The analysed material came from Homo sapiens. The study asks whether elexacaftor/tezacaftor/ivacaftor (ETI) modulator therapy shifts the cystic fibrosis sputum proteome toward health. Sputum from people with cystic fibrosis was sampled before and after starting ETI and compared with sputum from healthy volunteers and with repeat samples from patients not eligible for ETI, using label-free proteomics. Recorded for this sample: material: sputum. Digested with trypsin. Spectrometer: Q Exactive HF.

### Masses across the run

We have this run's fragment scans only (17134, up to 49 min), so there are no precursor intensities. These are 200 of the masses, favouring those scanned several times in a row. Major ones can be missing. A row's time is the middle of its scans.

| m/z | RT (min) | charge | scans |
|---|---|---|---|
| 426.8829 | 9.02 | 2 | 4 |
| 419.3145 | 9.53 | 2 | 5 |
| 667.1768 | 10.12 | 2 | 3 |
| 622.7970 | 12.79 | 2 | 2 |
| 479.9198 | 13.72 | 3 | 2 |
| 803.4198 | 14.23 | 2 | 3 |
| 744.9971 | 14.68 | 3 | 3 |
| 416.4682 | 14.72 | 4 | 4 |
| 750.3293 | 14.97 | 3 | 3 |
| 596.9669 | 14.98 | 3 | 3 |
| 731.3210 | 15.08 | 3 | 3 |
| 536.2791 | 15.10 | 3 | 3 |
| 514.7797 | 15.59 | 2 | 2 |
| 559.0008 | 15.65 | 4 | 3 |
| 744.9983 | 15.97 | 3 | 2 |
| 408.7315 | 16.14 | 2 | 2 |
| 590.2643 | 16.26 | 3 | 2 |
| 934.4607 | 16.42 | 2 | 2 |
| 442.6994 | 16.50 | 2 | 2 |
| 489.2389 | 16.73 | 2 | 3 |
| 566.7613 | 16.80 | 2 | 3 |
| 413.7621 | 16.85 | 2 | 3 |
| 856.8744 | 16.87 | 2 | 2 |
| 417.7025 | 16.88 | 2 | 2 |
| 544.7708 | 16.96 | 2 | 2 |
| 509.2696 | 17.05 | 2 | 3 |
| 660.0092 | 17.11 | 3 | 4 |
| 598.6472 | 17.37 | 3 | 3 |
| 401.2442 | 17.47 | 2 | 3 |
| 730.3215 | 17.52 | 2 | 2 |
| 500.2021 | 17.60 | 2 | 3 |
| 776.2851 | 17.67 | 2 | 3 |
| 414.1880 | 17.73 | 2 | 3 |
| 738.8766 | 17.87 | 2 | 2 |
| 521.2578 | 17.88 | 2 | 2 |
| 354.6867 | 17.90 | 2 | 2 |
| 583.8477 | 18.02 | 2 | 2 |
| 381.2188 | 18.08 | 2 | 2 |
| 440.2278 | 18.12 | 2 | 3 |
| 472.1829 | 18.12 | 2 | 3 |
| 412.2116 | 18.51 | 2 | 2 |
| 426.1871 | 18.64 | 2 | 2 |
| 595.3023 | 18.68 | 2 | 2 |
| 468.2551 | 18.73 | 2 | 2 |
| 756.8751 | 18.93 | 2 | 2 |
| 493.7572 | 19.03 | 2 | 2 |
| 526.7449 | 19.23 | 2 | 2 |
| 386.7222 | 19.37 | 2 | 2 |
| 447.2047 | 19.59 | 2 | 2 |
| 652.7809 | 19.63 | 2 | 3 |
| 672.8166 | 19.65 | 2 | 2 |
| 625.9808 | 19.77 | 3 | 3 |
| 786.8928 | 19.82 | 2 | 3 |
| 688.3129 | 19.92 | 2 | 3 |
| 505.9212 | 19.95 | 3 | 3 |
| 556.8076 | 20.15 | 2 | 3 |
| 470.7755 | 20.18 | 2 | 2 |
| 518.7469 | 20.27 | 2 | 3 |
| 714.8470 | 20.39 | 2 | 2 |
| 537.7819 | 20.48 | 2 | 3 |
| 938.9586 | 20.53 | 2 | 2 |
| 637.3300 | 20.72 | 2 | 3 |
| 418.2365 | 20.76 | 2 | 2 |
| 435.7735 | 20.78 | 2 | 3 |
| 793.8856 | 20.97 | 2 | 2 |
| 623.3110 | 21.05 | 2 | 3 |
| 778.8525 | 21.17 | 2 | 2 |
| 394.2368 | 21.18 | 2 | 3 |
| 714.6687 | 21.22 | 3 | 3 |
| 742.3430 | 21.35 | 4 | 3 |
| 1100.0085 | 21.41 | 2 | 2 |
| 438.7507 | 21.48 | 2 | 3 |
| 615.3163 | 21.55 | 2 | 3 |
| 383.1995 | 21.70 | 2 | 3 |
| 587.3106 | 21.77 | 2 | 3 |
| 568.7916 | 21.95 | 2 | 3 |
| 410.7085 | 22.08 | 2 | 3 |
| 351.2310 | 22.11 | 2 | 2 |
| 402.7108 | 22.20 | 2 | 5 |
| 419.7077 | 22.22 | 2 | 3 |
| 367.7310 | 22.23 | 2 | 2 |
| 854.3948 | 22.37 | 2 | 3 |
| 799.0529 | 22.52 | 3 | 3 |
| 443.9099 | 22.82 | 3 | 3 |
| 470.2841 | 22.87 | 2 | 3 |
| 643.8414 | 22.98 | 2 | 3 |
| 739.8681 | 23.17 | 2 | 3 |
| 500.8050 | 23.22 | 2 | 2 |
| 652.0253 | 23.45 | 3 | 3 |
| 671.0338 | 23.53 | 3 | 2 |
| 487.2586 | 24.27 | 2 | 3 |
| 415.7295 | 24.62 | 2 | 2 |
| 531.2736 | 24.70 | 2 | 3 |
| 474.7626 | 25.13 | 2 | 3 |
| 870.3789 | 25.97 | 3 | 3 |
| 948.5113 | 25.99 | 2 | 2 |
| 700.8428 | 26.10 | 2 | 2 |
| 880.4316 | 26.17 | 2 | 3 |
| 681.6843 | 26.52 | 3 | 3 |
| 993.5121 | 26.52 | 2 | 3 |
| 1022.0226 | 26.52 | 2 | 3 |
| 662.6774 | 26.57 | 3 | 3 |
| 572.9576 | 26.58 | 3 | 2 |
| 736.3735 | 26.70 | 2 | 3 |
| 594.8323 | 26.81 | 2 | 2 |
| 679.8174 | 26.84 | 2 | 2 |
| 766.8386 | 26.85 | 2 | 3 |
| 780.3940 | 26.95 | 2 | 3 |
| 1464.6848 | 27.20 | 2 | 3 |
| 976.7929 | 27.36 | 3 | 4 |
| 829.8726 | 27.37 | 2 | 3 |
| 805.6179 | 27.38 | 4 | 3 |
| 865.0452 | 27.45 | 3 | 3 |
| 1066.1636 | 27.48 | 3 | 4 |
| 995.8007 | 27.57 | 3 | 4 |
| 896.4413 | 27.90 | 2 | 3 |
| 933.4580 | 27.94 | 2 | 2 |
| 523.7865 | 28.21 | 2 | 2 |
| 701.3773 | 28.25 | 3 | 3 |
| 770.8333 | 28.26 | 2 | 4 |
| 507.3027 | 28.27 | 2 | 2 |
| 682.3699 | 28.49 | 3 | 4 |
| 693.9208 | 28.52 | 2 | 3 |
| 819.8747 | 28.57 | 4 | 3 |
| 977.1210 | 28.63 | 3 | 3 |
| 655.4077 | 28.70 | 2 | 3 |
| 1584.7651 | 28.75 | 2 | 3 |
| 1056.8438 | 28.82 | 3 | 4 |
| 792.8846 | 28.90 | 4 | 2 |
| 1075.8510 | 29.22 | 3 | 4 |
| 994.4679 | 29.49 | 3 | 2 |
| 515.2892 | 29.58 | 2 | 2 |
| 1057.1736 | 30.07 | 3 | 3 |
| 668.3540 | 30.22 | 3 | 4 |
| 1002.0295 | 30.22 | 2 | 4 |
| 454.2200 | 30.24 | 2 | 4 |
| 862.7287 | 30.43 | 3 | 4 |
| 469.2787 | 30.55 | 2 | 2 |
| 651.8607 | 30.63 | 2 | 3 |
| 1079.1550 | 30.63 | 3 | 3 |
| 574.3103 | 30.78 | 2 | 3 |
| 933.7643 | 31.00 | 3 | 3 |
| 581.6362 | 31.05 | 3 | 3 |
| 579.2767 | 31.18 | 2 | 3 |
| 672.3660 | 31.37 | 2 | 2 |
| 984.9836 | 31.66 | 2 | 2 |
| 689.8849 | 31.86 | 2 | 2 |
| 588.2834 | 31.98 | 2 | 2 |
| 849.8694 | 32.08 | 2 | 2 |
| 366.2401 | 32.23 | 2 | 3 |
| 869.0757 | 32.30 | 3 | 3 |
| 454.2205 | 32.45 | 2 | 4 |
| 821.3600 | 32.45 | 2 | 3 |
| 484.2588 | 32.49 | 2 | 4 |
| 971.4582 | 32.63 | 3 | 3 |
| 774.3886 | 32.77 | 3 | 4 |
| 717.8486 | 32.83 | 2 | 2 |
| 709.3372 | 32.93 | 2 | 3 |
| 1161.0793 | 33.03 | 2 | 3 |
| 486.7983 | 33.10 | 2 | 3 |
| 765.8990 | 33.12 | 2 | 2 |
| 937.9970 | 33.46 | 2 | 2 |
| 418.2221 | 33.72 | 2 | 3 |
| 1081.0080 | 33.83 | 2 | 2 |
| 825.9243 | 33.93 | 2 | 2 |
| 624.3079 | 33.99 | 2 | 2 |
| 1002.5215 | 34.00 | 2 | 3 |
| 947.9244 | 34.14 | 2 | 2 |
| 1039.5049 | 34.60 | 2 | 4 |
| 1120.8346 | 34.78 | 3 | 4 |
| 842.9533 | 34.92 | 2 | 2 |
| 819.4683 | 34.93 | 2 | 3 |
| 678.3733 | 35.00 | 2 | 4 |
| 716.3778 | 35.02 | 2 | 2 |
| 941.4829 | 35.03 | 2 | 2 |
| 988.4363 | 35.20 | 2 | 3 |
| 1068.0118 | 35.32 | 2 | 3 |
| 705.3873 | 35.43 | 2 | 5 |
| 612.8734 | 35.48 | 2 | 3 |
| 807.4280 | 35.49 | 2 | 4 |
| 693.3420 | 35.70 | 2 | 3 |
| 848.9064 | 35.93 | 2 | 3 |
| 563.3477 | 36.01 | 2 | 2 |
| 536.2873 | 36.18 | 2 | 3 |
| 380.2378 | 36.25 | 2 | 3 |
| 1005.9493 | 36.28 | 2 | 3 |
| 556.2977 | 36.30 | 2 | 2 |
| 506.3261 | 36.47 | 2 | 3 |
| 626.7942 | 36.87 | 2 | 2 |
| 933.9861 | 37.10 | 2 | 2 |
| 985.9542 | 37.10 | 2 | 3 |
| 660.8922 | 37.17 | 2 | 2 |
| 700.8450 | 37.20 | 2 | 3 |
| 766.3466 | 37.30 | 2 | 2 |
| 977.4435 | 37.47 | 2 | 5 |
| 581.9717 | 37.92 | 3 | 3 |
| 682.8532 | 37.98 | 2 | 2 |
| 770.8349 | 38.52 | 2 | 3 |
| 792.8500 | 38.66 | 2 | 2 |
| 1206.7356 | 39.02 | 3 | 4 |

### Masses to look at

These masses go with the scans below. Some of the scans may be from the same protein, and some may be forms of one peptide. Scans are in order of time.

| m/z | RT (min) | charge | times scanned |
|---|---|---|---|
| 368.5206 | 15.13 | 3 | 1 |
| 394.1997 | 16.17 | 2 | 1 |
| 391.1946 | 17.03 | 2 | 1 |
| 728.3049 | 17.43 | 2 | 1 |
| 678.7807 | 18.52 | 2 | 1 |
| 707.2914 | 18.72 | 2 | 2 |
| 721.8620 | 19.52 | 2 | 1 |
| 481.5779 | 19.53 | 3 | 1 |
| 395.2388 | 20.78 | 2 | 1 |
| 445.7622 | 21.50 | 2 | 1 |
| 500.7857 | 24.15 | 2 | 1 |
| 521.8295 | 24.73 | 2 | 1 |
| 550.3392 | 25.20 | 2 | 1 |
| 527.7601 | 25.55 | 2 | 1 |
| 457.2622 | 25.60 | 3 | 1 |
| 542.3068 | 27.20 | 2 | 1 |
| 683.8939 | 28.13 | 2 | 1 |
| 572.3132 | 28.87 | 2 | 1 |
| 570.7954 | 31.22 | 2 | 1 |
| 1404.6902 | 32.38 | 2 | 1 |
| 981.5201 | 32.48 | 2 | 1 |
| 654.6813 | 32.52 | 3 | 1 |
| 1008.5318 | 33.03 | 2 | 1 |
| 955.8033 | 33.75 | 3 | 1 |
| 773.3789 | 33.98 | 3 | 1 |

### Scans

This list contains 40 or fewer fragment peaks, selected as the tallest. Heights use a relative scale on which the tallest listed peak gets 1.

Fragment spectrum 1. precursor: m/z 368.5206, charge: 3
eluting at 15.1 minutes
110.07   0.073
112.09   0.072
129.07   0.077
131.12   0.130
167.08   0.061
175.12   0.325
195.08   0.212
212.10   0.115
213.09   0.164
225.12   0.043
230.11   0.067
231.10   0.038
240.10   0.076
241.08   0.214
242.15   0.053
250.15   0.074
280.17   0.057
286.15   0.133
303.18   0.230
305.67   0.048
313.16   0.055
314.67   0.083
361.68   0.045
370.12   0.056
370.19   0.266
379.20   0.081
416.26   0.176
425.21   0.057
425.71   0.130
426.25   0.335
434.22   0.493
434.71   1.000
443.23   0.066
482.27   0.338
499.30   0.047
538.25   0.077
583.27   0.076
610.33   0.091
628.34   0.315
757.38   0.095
Best candidate: LQLGSEENGR isolated at M+1
Reliability: 35%
Could also be: QHYQMIQR (5%)
Identified fragments under the best match:
112.09	R-17 immonium
175.12	y1
225.12	b2-17
242.15	b2
610.33	b6-18
628.34	b6
757.38	b7

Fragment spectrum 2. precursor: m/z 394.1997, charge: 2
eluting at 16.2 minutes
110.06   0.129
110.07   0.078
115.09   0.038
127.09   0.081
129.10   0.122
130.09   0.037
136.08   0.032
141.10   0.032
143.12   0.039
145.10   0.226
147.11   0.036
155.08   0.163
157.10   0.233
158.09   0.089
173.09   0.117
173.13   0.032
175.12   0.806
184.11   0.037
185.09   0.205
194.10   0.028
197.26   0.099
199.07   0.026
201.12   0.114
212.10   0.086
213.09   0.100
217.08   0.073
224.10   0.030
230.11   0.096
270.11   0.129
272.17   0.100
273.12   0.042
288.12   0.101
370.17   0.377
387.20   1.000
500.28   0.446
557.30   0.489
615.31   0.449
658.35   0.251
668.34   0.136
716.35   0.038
Best candidate: ATDLDPR
Reliability: 55%
Could also be: ATLDDPR (15%)
Identified fragments under the best match:
145.10	a2
155.08	b2-18
158.09	y1-17
173.09	b2
175.12	y1
185.09	DP-28 internal
199.07	TD-18 internal
213.09	DP internal
217.08	TD internal
270.11	b3-18
272.17	y2
288.12	b3
370.17	y3-17
387.20	y3
500.28	y4
615.31	y5
716.35	y6

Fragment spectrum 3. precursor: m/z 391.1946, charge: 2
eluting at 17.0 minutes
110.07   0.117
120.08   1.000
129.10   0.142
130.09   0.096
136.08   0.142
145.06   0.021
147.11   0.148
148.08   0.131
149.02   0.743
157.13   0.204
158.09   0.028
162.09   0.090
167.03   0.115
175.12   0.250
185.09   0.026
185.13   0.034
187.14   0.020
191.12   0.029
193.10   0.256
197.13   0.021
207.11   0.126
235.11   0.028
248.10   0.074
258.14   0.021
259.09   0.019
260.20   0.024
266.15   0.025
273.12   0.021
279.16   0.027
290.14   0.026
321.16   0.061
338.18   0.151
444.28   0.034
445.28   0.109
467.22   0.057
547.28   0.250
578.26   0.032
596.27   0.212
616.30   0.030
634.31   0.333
Best candidate: FSGSLDR
Reliability: 90%
Identified fragments:
120.08	F immonium
158.09	y1-17
175.12	y1
207.11	a2
235.11	b2
258.14	GSL internal
273.12	y2-17
290.14	y2
547.28	y5
616.30	y6-18
634.31	y6

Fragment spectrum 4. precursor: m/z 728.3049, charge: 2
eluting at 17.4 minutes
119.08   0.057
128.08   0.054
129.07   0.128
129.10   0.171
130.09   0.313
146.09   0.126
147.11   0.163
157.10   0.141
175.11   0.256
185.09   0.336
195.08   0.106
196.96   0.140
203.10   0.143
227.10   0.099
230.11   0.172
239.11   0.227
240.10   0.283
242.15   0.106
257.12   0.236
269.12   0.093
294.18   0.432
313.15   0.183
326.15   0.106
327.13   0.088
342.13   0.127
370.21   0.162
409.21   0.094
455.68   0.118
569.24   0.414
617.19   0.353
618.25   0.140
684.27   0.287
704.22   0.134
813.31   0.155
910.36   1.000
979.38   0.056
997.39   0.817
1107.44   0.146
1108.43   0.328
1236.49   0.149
Best candidate: TTQQSPEDC[+57.0215]DFK
Reliability: 99%
Identified fragments:
129.10	y1-18
130.09	y1-17
147.11	y1
175.11	a2
185.09	b2-18
203.10	b2
227.10	PE internal
230.11	TQ internal
257.12	QQ internal
294.18	y2
313.15	b3-18
342.13	PED internal
409.21	y3
455.68	y7(2+)
569.24	y4
617.19	PEDC[+57.0215]D internal
618.25	y10-18(2+)
684.27	y5
813.31	y6
910.36	y7
979.38	y8-18
997.39	y8
1107.44	y9-18
1108.43	y9-17
1236.49	y10-17

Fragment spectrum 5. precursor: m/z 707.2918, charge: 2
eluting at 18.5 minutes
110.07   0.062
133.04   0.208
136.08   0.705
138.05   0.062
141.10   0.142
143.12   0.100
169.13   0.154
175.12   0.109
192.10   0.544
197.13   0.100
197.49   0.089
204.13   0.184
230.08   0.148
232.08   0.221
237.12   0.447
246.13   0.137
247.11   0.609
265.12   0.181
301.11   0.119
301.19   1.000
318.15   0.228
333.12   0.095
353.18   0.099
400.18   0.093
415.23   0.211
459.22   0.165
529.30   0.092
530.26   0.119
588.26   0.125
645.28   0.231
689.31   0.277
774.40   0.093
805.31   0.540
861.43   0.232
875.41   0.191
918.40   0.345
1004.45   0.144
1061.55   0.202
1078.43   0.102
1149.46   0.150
Best candidate: unassigned

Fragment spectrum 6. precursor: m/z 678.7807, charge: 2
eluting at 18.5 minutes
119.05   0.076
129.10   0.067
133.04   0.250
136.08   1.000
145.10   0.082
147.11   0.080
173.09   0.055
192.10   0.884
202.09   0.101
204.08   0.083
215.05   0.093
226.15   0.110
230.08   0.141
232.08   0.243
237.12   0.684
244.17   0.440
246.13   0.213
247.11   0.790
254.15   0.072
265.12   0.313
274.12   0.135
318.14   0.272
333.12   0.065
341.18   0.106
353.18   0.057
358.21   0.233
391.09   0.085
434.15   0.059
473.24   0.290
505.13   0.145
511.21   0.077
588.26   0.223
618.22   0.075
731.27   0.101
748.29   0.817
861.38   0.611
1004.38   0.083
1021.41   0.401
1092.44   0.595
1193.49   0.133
Best candidate: YTAC[+57.0215]LC[+57.0215]DDNPK
Reliability: 99%
Identified fragments:
129.10	y1-18
133.04	C(cam) immonium
136.08	Y immonium
145.10	TA-28 internal
147.11	y1
173.09	TA internal
204.08	AC[+57.0215]-28 internal
226.15	y2-18
232.08	AC[+57.0215] internal
237.12	a2
244.17	y2
246.13	C[+57.0215]L-28 internal
247.11	b2-18
265.12	b2
274.12	C[+57.0215]L internal
318.14	b3-18
333.12	TAC[+57.0215] internal
341.18	y3-17
358.21	y3
391.09	C[+57.0215]DD internal
434.15	C[+57.0215]LC[+57.0215] internal
473.24	y4
505.13	C[+57.0215]DDN internal
511.21	y8(2+)
588.26	y5
731.27	y6-17
748.29	y6
861.38	y7
1004.38	y8-17
1021.41	y8
1092.44	y9
1193.49	y10

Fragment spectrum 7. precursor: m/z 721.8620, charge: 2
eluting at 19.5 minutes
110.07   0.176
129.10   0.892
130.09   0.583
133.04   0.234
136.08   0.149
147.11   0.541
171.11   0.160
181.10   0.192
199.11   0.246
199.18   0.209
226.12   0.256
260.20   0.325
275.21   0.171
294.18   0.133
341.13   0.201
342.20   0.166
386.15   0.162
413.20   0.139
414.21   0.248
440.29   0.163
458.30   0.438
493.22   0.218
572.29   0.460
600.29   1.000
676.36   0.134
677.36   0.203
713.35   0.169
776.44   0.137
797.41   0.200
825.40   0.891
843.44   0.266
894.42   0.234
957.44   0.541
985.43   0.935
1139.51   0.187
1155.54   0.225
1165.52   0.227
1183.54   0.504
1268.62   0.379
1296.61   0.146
Best candidate: REQWPQC[+57.0215]PTIK
Reliability: 99%
Identified fragments:
129.10	y1-18
130.09	y1-17
133.04	C(cam) immonium
147.11	y1
171.11	PT-28 internal
181.10	PT-18 internal
199.11	PT internal
226.12	PQ internal
260.20	y2
386.15	PQC[+57.0215] internal
413.20	b6(2+)
414.21	b3
440.29	y4-18
458.30	y4
493.22	b7(2+)
572.29	a4
600.29	b4
713.35	precursor-17(2+)
797.41	a6
825.40	b6
843.44	y7
957.44	a7
985.43	b7
1155.54	a9
1165.52	b9-18
1183.54	b9
1268.62	a10
1296.61	b10

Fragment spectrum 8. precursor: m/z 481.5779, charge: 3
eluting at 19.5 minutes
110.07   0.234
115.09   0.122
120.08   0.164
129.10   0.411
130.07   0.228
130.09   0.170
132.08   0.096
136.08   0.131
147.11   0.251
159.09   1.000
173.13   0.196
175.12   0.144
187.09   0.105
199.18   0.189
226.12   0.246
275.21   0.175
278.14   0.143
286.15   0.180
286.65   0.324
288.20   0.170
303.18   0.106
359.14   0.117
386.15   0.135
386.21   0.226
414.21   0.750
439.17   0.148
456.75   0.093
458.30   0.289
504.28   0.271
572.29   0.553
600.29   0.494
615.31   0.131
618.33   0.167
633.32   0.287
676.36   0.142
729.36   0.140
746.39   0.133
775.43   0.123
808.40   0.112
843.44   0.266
Same neutral mass as scan 7, at another charge and at about the same time. The peaks in common include scan 7's b3, b4, y1, y4 and y7.
Best candidate: REQWPQC[+57.0215]PTIK
Reliability: 99%
Identified fragments:
129.10	y1-18
130.09	y1-17
147.11	y1
159.09	W immonium
226.12	PQ internal
286.15	b2
359.14	C[+57.0215]PT internal
386.15	PQC[+57.0215] internal
386.21	a3
414.21	b3
458.30	y4
572.29	a4
600.29	b4
618.33	y5
729.36	y6-17
746.39	y6
843.44	y7

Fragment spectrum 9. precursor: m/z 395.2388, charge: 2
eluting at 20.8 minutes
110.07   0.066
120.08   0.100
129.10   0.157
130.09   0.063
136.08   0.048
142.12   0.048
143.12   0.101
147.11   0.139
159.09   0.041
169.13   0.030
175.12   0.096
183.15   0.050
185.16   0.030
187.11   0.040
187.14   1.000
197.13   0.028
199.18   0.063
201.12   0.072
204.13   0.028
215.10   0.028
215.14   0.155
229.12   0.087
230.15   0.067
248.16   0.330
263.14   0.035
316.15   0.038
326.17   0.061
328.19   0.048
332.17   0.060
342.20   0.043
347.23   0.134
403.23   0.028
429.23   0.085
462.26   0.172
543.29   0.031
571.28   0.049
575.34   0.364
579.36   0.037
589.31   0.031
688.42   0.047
Best candidate: TLIDVTK
Reliability: 50%
Could also be: TLLDVTK (50%)
Identified fragments under the best match:
129.10	y1-18
130.09	y1-17
147.11	y1
187.11	DV-28 internal
187.14	a2
197.13	b2-18
201.12	VT internal
215.10	DV internal
215.14	b2
229.12	ID internal
230.15	y2-18
248.16	y2
316.15	DVT internal
328.19	IDV internal
342.20	LID internal
347.23	y3
462.26	y4
575.34	y5
688.42	y6

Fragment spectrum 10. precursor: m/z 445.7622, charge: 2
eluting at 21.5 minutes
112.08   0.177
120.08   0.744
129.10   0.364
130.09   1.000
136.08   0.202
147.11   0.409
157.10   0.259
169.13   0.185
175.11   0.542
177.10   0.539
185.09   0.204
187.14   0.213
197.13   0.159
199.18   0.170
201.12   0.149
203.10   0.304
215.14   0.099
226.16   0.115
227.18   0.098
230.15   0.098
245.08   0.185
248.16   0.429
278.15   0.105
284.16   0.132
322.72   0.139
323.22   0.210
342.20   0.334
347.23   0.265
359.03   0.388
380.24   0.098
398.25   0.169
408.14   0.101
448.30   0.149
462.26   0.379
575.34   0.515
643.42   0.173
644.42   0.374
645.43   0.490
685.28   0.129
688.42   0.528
Best candidate: TTLIDVTK
Reliability: 50%
Could also be: TTLLDVTK (50%)
Identified fragments under the best match:
129.10	y1-18
130.09	y1-17
147.11	y1
175.11	a2
185.09	b2-18
187.14	TL-28 internal
197.13	TL-18 internal
199.18	LI-28 internal
201.12	VT internal
203.10	b2
215.14	TL internal
227.18	LI internal
230.15	y2-18
248.16	y2
342.20	LID internal
347.23	y3
462.26	y4
575.34	y5
688.42	y6

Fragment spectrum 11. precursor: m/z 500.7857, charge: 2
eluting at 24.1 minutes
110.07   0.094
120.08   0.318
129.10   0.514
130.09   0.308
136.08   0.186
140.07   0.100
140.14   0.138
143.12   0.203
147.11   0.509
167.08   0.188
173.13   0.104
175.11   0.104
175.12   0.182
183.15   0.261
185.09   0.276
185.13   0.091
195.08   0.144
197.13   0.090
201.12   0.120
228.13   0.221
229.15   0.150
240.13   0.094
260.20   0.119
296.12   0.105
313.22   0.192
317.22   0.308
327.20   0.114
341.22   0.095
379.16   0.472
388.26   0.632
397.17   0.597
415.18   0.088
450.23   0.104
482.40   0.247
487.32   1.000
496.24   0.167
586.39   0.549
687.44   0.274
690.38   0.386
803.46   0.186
Best candidate: [-17.0265]-QTTTVVAGIK
Reliability: 99%
Identified fragments:
129.10	y1-18
130.09	y1-17
147.11	y1
173.13	TV-28 internal
185.09	a2
195.08	b2-18
201.12	TV internal
228.13	VAG internal
260.20	y2
296.12	b3-18
317.22	y3
327.20	VVAG internal
341.22	VAGI internal
388.26	y4
397.17	b4-18
415.18	b4
487.32	y5
496.24	b5-18
586.39	y6
687.44	y7

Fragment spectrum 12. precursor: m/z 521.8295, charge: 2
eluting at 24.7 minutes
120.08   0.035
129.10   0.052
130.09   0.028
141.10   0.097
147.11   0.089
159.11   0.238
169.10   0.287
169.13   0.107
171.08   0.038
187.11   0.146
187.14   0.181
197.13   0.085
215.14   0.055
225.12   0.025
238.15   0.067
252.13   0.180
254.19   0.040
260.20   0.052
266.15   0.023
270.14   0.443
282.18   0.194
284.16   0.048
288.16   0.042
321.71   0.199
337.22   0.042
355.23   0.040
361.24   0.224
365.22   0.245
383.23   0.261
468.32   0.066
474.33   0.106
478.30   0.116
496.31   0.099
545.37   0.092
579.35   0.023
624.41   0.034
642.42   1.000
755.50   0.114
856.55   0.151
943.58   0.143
Best candidate: VSTLPAITLK
Reliability: 99%
Identified fragments:
129.10	y1-18
130.09	y1-17
147.11	y1
159.11	a2
169.10	b2-18
187.11	b2
187.14	TL-28 internal
197.13	TL-18 internal
215.14	TL internal
260.20	y2
270.14	b3-18
282.18	LPA internal
288.16	b3
321.71	y6(2+)
361.24	y3
383.23	b4-18
474.33	y4
496.31	PAITL internal
545.37	y5
624.41	y6-18
642.42	y6
755.50	y7
856.55	y8
943.58	y9

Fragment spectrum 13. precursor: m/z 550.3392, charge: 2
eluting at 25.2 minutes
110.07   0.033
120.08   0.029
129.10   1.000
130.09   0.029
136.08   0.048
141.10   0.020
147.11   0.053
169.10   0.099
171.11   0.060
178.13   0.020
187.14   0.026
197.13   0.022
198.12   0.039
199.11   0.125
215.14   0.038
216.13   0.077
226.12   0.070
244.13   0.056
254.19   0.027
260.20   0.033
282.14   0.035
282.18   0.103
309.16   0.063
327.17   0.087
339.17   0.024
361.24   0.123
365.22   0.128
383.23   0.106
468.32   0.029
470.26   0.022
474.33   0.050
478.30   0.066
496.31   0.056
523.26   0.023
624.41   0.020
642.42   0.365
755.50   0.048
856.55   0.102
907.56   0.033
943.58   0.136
Relative to scan 12, the neutral mass is about 57.02 Da heavier. Recurring here: that scan's y1, y2, y3, y4, y6, y7, y8 and y9. Shifted by that mass: scan 12's b2 to 244.13.
Best candidate: [+57.0215]-VSTLPAITLK
Reliability: 90%
Identified fragments:
129.10	a1
130.09	y1-17
141.10	PA-28 internal
147.11	y1
169.10	PA internal
187.14	TL-28 internal
197.13	TL-18 internal
215.14	TL internal
216.13	a2
226.12	b2-18
244.13	b2
260.20	y2
282.18	LPA internal
327.17	b3-18
361.24	y3
383.23	TLPA internal
474.33	y4
496.31	PAITL internal
624.41	y6-18
642.42	y6
755.50	y7
856.55	y8
943.58	y9

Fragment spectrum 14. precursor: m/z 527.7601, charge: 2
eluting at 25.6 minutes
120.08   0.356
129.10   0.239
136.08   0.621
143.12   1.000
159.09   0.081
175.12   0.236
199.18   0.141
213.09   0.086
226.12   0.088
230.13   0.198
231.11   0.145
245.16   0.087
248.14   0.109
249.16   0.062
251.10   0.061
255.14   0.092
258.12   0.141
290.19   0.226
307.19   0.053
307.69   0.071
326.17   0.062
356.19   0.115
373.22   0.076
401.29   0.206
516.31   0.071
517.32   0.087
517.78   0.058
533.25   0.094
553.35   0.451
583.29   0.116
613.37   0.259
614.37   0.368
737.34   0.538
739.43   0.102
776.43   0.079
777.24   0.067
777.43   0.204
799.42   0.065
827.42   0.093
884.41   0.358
Best candidate: [+57.0215]-LFGFC[+57.0215]PTR
Reliability: 85%
Identified fragments:
120.08	F immonium
143.12	a1
175.12	y1
258.12	y4-18(2+)
290.19	a2
356.19	y3-17
373.22	y3
533.25	y4
737.34	y6
884.41	y7

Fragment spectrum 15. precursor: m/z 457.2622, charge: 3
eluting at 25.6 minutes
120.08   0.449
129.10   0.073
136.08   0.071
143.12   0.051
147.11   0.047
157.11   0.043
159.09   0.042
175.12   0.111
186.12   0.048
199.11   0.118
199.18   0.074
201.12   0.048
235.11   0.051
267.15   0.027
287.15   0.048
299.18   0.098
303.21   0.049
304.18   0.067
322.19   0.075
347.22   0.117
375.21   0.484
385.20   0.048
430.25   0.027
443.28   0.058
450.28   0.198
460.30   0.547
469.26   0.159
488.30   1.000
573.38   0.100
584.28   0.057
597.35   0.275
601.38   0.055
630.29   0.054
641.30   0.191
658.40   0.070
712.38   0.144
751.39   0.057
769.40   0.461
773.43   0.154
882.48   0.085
Best candidate: RFALLGDFFRK
Reliability: 99%
Identified fragments:
120.08	F immonium
129.10	y1-18
147.11	y1
287.15	b2-17
299.18	y4(2+)
303.21	y2
304.18	b2
347.22	a3
375.21	b3
385.20	y6(2+)
450.28	y3
460.30	a4
488.30	b4
573.38	a5
597.35	y4
601.38	b5
658.40	b6
712.38	y5
751.39	y6-18
769.40	y6
773.43	b7
882.48	y7

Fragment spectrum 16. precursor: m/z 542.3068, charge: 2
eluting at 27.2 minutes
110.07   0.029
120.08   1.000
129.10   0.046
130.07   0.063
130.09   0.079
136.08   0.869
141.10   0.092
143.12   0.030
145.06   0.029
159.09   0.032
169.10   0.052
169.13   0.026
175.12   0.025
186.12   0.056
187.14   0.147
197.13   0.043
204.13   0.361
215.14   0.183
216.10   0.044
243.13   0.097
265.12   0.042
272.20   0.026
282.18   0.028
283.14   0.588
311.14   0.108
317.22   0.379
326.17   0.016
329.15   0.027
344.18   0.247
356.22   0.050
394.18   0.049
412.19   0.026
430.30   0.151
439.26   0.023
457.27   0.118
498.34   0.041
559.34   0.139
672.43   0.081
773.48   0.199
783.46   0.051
Best candidate: unknown

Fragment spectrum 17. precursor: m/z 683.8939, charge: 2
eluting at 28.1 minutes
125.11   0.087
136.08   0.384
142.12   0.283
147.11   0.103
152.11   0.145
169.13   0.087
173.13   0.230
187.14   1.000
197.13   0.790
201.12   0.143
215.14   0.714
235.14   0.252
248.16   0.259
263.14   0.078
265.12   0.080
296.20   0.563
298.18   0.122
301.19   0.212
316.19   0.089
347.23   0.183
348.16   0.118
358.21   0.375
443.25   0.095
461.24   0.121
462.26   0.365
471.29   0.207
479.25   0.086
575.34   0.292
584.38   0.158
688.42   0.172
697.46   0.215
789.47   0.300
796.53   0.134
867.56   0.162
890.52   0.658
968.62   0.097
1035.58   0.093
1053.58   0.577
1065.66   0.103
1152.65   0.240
Best candidate: LTVYTTLIDVTK
Reliability: 99%
Identified fragments:
136.08	Y immonium
147.11	y1
173.13	TV-28 internal
187.14	a2
197.13	b2-18
201.12	TV internal
215.14	b2
235.14	VY-28 internal
248.16	y2
263.14	VY internal
265.12	YT internal
296.20	b3-18
298.18	TTL-18 internal
316.19	TTL internal
347.23	y3
443.25	TLID internal
462.26	y4
479.25	YTTL internal
575.34	y5
688.42	y6
789.47	y7
890.52	y8
1035.58	y9-18
1053.58	y9
1152.65	y10

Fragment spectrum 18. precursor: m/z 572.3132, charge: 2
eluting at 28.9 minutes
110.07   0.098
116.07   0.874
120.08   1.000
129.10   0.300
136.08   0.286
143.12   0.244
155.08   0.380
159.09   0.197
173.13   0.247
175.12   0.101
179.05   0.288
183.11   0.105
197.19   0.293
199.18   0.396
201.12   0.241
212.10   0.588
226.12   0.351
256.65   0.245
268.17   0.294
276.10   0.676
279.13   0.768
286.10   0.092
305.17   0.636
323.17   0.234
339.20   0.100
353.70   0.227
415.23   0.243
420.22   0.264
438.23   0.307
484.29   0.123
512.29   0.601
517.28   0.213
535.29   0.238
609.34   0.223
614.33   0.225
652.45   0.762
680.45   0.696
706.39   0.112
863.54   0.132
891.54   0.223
Best candidate: PGIFPPPPPQP
Reliability: 99%
Identified fragments:
116.07	y1
120.08	F immonium
155.08	b2
226.12	y2-18
268.17	b3
323.17	y3-18
415.23	b4
420.22	y4-18
438.23	y4
484.29	a5
512.29	b5
517.28	PPPPQ internal
535.29	y5
609.34	b6
614.33	PPPPPQ internal
706.39	b7

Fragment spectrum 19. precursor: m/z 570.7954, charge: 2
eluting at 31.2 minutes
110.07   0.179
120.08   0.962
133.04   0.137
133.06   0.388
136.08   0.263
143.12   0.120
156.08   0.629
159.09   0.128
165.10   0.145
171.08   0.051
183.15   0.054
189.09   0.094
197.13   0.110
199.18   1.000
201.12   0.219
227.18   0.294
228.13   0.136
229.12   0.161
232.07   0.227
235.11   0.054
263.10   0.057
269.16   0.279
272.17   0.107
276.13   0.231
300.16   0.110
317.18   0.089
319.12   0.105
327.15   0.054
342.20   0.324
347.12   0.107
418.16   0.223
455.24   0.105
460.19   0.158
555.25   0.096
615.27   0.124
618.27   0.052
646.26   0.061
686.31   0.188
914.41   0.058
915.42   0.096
Best candidate: LLDIAC[+57.0215]WIH
Reliability: 99%
Identified fragments:
110.07	H immonium
133.04	C(cam) immonium
156.08	y1
159.09	W immonium
199.18	a2
201.12	LD-28 internal
227.18	b2
229.12	LD internal
232.07	AC[+57.0215] internal
269.16	y2
300.16	DIA internal
319.12	C[+57.0215]W-28 internal
342.20	b3
347.12	C[+57.0215]W internal
418.16	AC[+57.0215]W internal
455.24	y3
460.19	DIAC[+57.0215] internal
615.27	y4
686.31	y5
914.41	y7

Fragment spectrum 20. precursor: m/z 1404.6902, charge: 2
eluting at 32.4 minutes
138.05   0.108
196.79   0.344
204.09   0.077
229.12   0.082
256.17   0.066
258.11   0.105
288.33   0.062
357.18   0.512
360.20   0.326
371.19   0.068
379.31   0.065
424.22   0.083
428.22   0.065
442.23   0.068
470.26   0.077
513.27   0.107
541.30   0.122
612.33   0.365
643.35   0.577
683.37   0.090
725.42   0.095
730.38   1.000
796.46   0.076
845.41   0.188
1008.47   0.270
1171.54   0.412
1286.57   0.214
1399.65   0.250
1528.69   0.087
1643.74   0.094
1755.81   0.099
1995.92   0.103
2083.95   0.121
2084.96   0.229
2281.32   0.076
Best candidate: VEQIAAIAQELNELDYYDSPSVNAR
Reliability: 99%
Identified fragments:
229.12	b2
256.17	IAA internal
258.11	EQ internal
357.18	b3
360.20	y3
371.19	EQI internal
442.23	EQIA internal
470.26	b4
541.30	b5
612.33	b6
643.35	y6
725.42	b7
730.38	y7
796.46	b8
845.41	y8
1008.47	y9
1171.54	y10
1286.57	y11
1399.65	y12
1528.69	y13
1755.81	y15
2083.95	y18
2084.96	y18 13C

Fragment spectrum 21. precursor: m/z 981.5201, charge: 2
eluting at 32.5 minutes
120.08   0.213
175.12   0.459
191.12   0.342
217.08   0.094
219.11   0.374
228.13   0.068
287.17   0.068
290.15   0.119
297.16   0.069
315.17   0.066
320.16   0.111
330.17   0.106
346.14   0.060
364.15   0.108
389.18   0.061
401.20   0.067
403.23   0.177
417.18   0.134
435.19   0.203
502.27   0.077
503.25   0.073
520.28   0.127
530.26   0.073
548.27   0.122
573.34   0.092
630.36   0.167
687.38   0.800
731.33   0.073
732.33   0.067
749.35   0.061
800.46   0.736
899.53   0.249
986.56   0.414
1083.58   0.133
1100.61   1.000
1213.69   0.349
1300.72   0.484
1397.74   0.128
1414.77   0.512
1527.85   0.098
Best candidate: AFTDLNSINSVLGGGILDR
Reliability: 99%
Identified fragments:
120.08	F immonium
175.12	y1
191.12	a2
217.08	TD internal
219.11	b2
228.13	LN internal
290.15	y2
297.16	LNS-18 internal
315.17	LNS internal
320.16	b3
330.17	TDL internal
346.14	FTD-18 internal
364.15	FTD internal
403.23	y3
417.18	b4-18
435.19	b4
520.28	a5
530.26	b5-18
548.27	b5
573.34	y5
630.36	y6
687.38	y7
731.33	b7-18
749.35	b7
800.46	y8
899.53	y9
986.56	y10
1083.58	y11-17
1100.61	y11
1213.69	y12
1300.72	y13
1397.74	y14-17
1414.77	y14
1527.85	y15

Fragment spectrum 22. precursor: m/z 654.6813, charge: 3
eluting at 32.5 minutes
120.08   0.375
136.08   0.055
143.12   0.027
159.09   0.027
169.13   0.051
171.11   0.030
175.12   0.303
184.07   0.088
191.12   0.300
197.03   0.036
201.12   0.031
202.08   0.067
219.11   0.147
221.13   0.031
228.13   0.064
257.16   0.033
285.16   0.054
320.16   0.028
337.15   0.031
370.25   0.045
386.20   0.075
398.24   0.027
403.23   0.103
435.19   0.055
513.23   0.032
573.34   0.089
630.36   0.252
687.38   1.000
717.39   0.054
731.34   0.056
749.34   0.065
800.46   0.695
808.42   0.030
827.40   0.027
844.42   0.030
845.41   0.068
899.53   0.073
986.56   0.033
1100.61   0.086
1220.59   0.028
Same neutral mass as scan 21, in a different charge state and at about the same time. Shared peaks include that scan's y3, y5, y6, y7, y8, y9, y10 and y11.
Best candidate: AFTDLNSINSVLGGGILDR
Reliability: 99%
Identified fragments:
120.08	F immonium
143.12	LG-28 internal
171.11	LG internal
175.12	y1
184.07	NS-18 internal
191.12	a2
201.12	SI internal
202.08	NS internal
219.11	b2
228.13	LN internal
285.16	LGGG internal
320.16	b3
386.20	y3-17
403.23	y3
435.19	b4
573.34	y5
630.36	y6
687.38	y7
731.34	b7-18
749.34	b7
800.46	y8
844.42	b8-18
845.41	b8-17
899.53	y9
986.56	y10
1100.61	y11

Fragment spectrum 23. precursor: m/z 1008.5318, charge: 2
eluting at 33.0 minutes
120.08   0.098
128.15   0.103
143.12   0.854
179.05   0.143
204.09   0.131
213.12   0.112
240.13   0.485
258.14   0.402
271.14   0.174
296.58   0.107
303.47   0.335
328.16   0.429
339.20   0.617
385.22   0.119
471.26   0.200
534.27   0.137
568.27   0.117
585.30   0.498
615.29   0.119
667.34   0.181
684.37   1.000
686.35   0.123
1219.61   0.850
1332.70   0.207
Best candidate: [+57.0215]-ISVNNVLPVFDNLMQQK
Reliability: 35%
Identified fragments:
120.08	F immonium
143.12	a1
240.13	b2-18
258.14	b2
328.16	VNN internal
339.20	b3-18
385.22	y3-18
471.26	b4
534.27	y4
568.27	b5-17
585.30	b5
667.34	b6-17
684.37	b6
686.35	PVFDNL internal
1219.61	y10
1332.70	y11

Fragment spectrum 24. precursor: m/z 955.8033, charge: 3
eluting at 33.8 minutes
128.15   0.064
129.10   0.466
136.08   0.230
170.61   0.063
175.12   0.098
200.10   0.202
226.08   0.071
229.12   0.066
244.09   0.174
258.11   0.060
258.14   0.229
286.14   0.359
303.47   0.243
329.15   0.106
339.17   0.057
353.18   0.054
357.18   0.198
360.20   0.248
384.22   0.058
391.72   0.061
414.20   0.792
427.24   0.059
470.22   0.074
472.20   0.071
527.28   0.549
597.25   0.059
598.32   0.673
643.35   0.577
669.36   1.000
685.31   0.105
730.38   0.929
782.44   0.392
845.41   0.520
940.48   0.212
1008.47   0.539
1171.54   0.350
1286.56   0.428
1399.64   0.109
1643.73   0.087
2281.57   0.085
Compared with scan 20, the neutral mass is about 57.02 Da heavier. The peaks in common include that scan's y3, y6, y7, y8, y9, y10, y11 and y12. Shifted by that mass: that scan's b2 to 286.14, b3 to 414.20, b4 to 527.28, b5 to 598.32, b6 to 669.36.
Best candidate: [+57.0215]-VEQIAAIAQELNELDYYDSPSVNAR
Reliability: 75%
Identified fragments:
129.10	a1
136.08	Y immonium
175.12	y1
200.10	AQ internal
226.08	NE-18 internal
229.12	LD internal
244.09	NE internal
258.11	EQ internal
258.14	a2
286.14	b2
329.15	AQE internal
339.17	ELN-18 internal
357.18	ELN internal
360.20	y3
384.22	QIAA internal
414.20	b3
472.20	NELD internal
527.28	b4
598.32	b5
643.35	y6
669.36	b6
730.38	y7
782.44	b7
845.41	y8
1008.47	y9
1171.54	y10
1286.56	y11
1399.64	y12

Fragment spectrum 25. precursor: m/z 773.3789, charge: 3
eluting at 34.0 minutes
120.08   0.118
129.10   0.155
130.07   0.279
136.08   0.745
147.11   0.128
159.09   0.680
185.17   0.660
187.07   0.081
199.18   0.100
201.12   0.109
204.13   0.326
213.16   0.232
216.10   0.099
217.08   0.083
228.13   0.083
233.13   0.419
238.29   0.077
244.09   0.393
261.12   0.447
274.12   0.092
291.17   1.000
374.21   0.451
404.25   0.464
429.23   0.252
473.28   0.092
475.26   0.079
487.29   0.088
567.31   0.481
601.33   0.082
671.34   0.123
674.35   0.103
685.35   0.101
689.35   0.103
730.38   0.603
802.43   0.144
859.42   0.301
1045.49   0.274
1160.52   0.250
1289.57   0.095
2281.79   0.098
Best candidate: VLDTPYLLNEDWEYYLSGK
Reliability: 99%
Identified fragments:
129.10	y1-18
136.08	Y immonium
147.11	y1
159.09	W immonium
185.17	a2
201.12	LS internal
204.13	y2
213.16	b2
216.10	NE-28 internal
217.08	DT internal
228.13	LN internal
233.13	PY-28 internal
244.09	NE internal
261.12	PY internal
291.17	y3
374.21	PYL internal
404.25	y4
429.23	b4
475.26	TPYL internal
487.29	PYLL internal
567.31	y5
601.33	PYLLN internal
671.34	b6-18
689.35	b6
730.38	y6
802.43	b7
859.42	y7
1045.49	y8
1160.52	y9
1289.57	y10

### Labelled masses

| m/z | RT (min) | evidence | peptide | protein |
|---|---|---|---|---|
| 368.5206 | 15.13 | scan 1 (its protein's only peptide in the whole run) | LQLGSEENGR isolated at M+1 (only a guess) | PCDHGC5 (or a close relative), if the peptide is right (rests on one peptide) |
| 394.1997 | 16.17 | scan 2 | ATDLDPR (uncertain) | - |
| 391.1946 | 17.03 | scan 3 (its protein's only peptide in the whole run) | FSGSLDR | PCDHGC5 (rests on one peptide) |
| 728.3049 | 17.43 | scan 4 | TTQQSPEDC[+57.0215]DFK | CAMP |
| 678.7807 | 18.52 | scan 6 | YTAC[+57.0215]LC[+57.0215]DDNPK | PIP |
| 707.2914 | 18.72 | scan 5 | unassigned | - |
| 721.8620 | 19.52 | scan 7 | REQWPQC[+57.0215]PTIK | CTSB |
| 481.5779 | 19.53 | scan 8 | REQWPQC[+57.0215]PTIK | CTSB |
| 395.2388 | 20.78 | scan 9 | TLIDVTK (I or L uncertain) | ASAH1 (or a close relative) |
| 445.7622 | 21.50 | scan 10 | TTLIDVTK (I or L uncertain) | ASAH1 (or a close relative) |
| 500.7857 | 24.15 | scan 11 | [-17.0265]-QTTTVVAGIK | PROM1 |
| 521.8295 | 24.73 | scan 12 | VSTLPAITLK | CTSD |
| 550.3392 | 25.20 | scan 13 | [+57.0215]-VSTLPAITLK | CTSD |
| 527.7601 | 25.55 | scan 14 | [+57.0215]-LFGFC[+57.0215]PTR | MMP9 |
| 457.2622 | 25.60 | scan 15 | RFALLGDFFRK | CAMP |
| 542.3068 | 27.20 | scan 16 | unassigned | - |
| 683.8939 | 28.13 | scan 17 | LTVYTTLIDVTK | ASAH1 |
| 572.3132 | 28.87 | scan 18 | PGIFPPPPPQP | SMR3B |
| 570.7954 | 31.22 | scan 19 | LLDIAC[+57.0215]WIH | CTSD |
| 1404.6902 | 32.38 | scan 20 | VEQIAAIAQELNELDYYDSPSVNAR | ACTN1 |
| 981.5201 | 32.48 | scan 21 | AFTDLNSINSVLGGGILDR | PROM1 |
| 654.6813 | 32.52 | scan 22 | AFTDLNSINSVLGGGILDR | PROM1 |
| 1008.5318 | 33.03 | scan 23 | [+57.0215]-ISVNNVLPVFDNLMQQK (only a guess) | CTSD, if the peptide is right |
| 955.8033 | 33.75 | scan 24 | [+57.0215]-VEQIAAIAQELNELDYYDSPSVNAR (uncertain) | ACTN1, if the peptide is right |
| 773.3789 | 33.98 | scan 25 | VLDTPYLLNEDWEYYLSGK | PROM1 |

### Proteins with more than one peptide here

- Scans 4 and 15: 2 peptides of Cathelicidin antimicrobial peptide (CAMP, P49913). These scans cover residues 89-100 and 131-141 of its 170 residues.
- Scans 9, 10 and 17: 3 peptides of Acid ceramidase (ASAH1, Q13510). These scans cover residues 367-378 of its 395 residues. 2 of the peptides could also come from a close relative.
- Scans 11, 21, 22 and 25: 3 peptides of Prominin-1 (PROM1, O43490). These scans cover residues 226-244, 374-383 and 527-545 of its 865 residues.
- Scans 12, 13 and 19: 2 peptides of Cathepsin D (CTSD, P07339). These scans cover residues 112-120 and 332-341 of its 412 residues. Scan 23 may belong here too.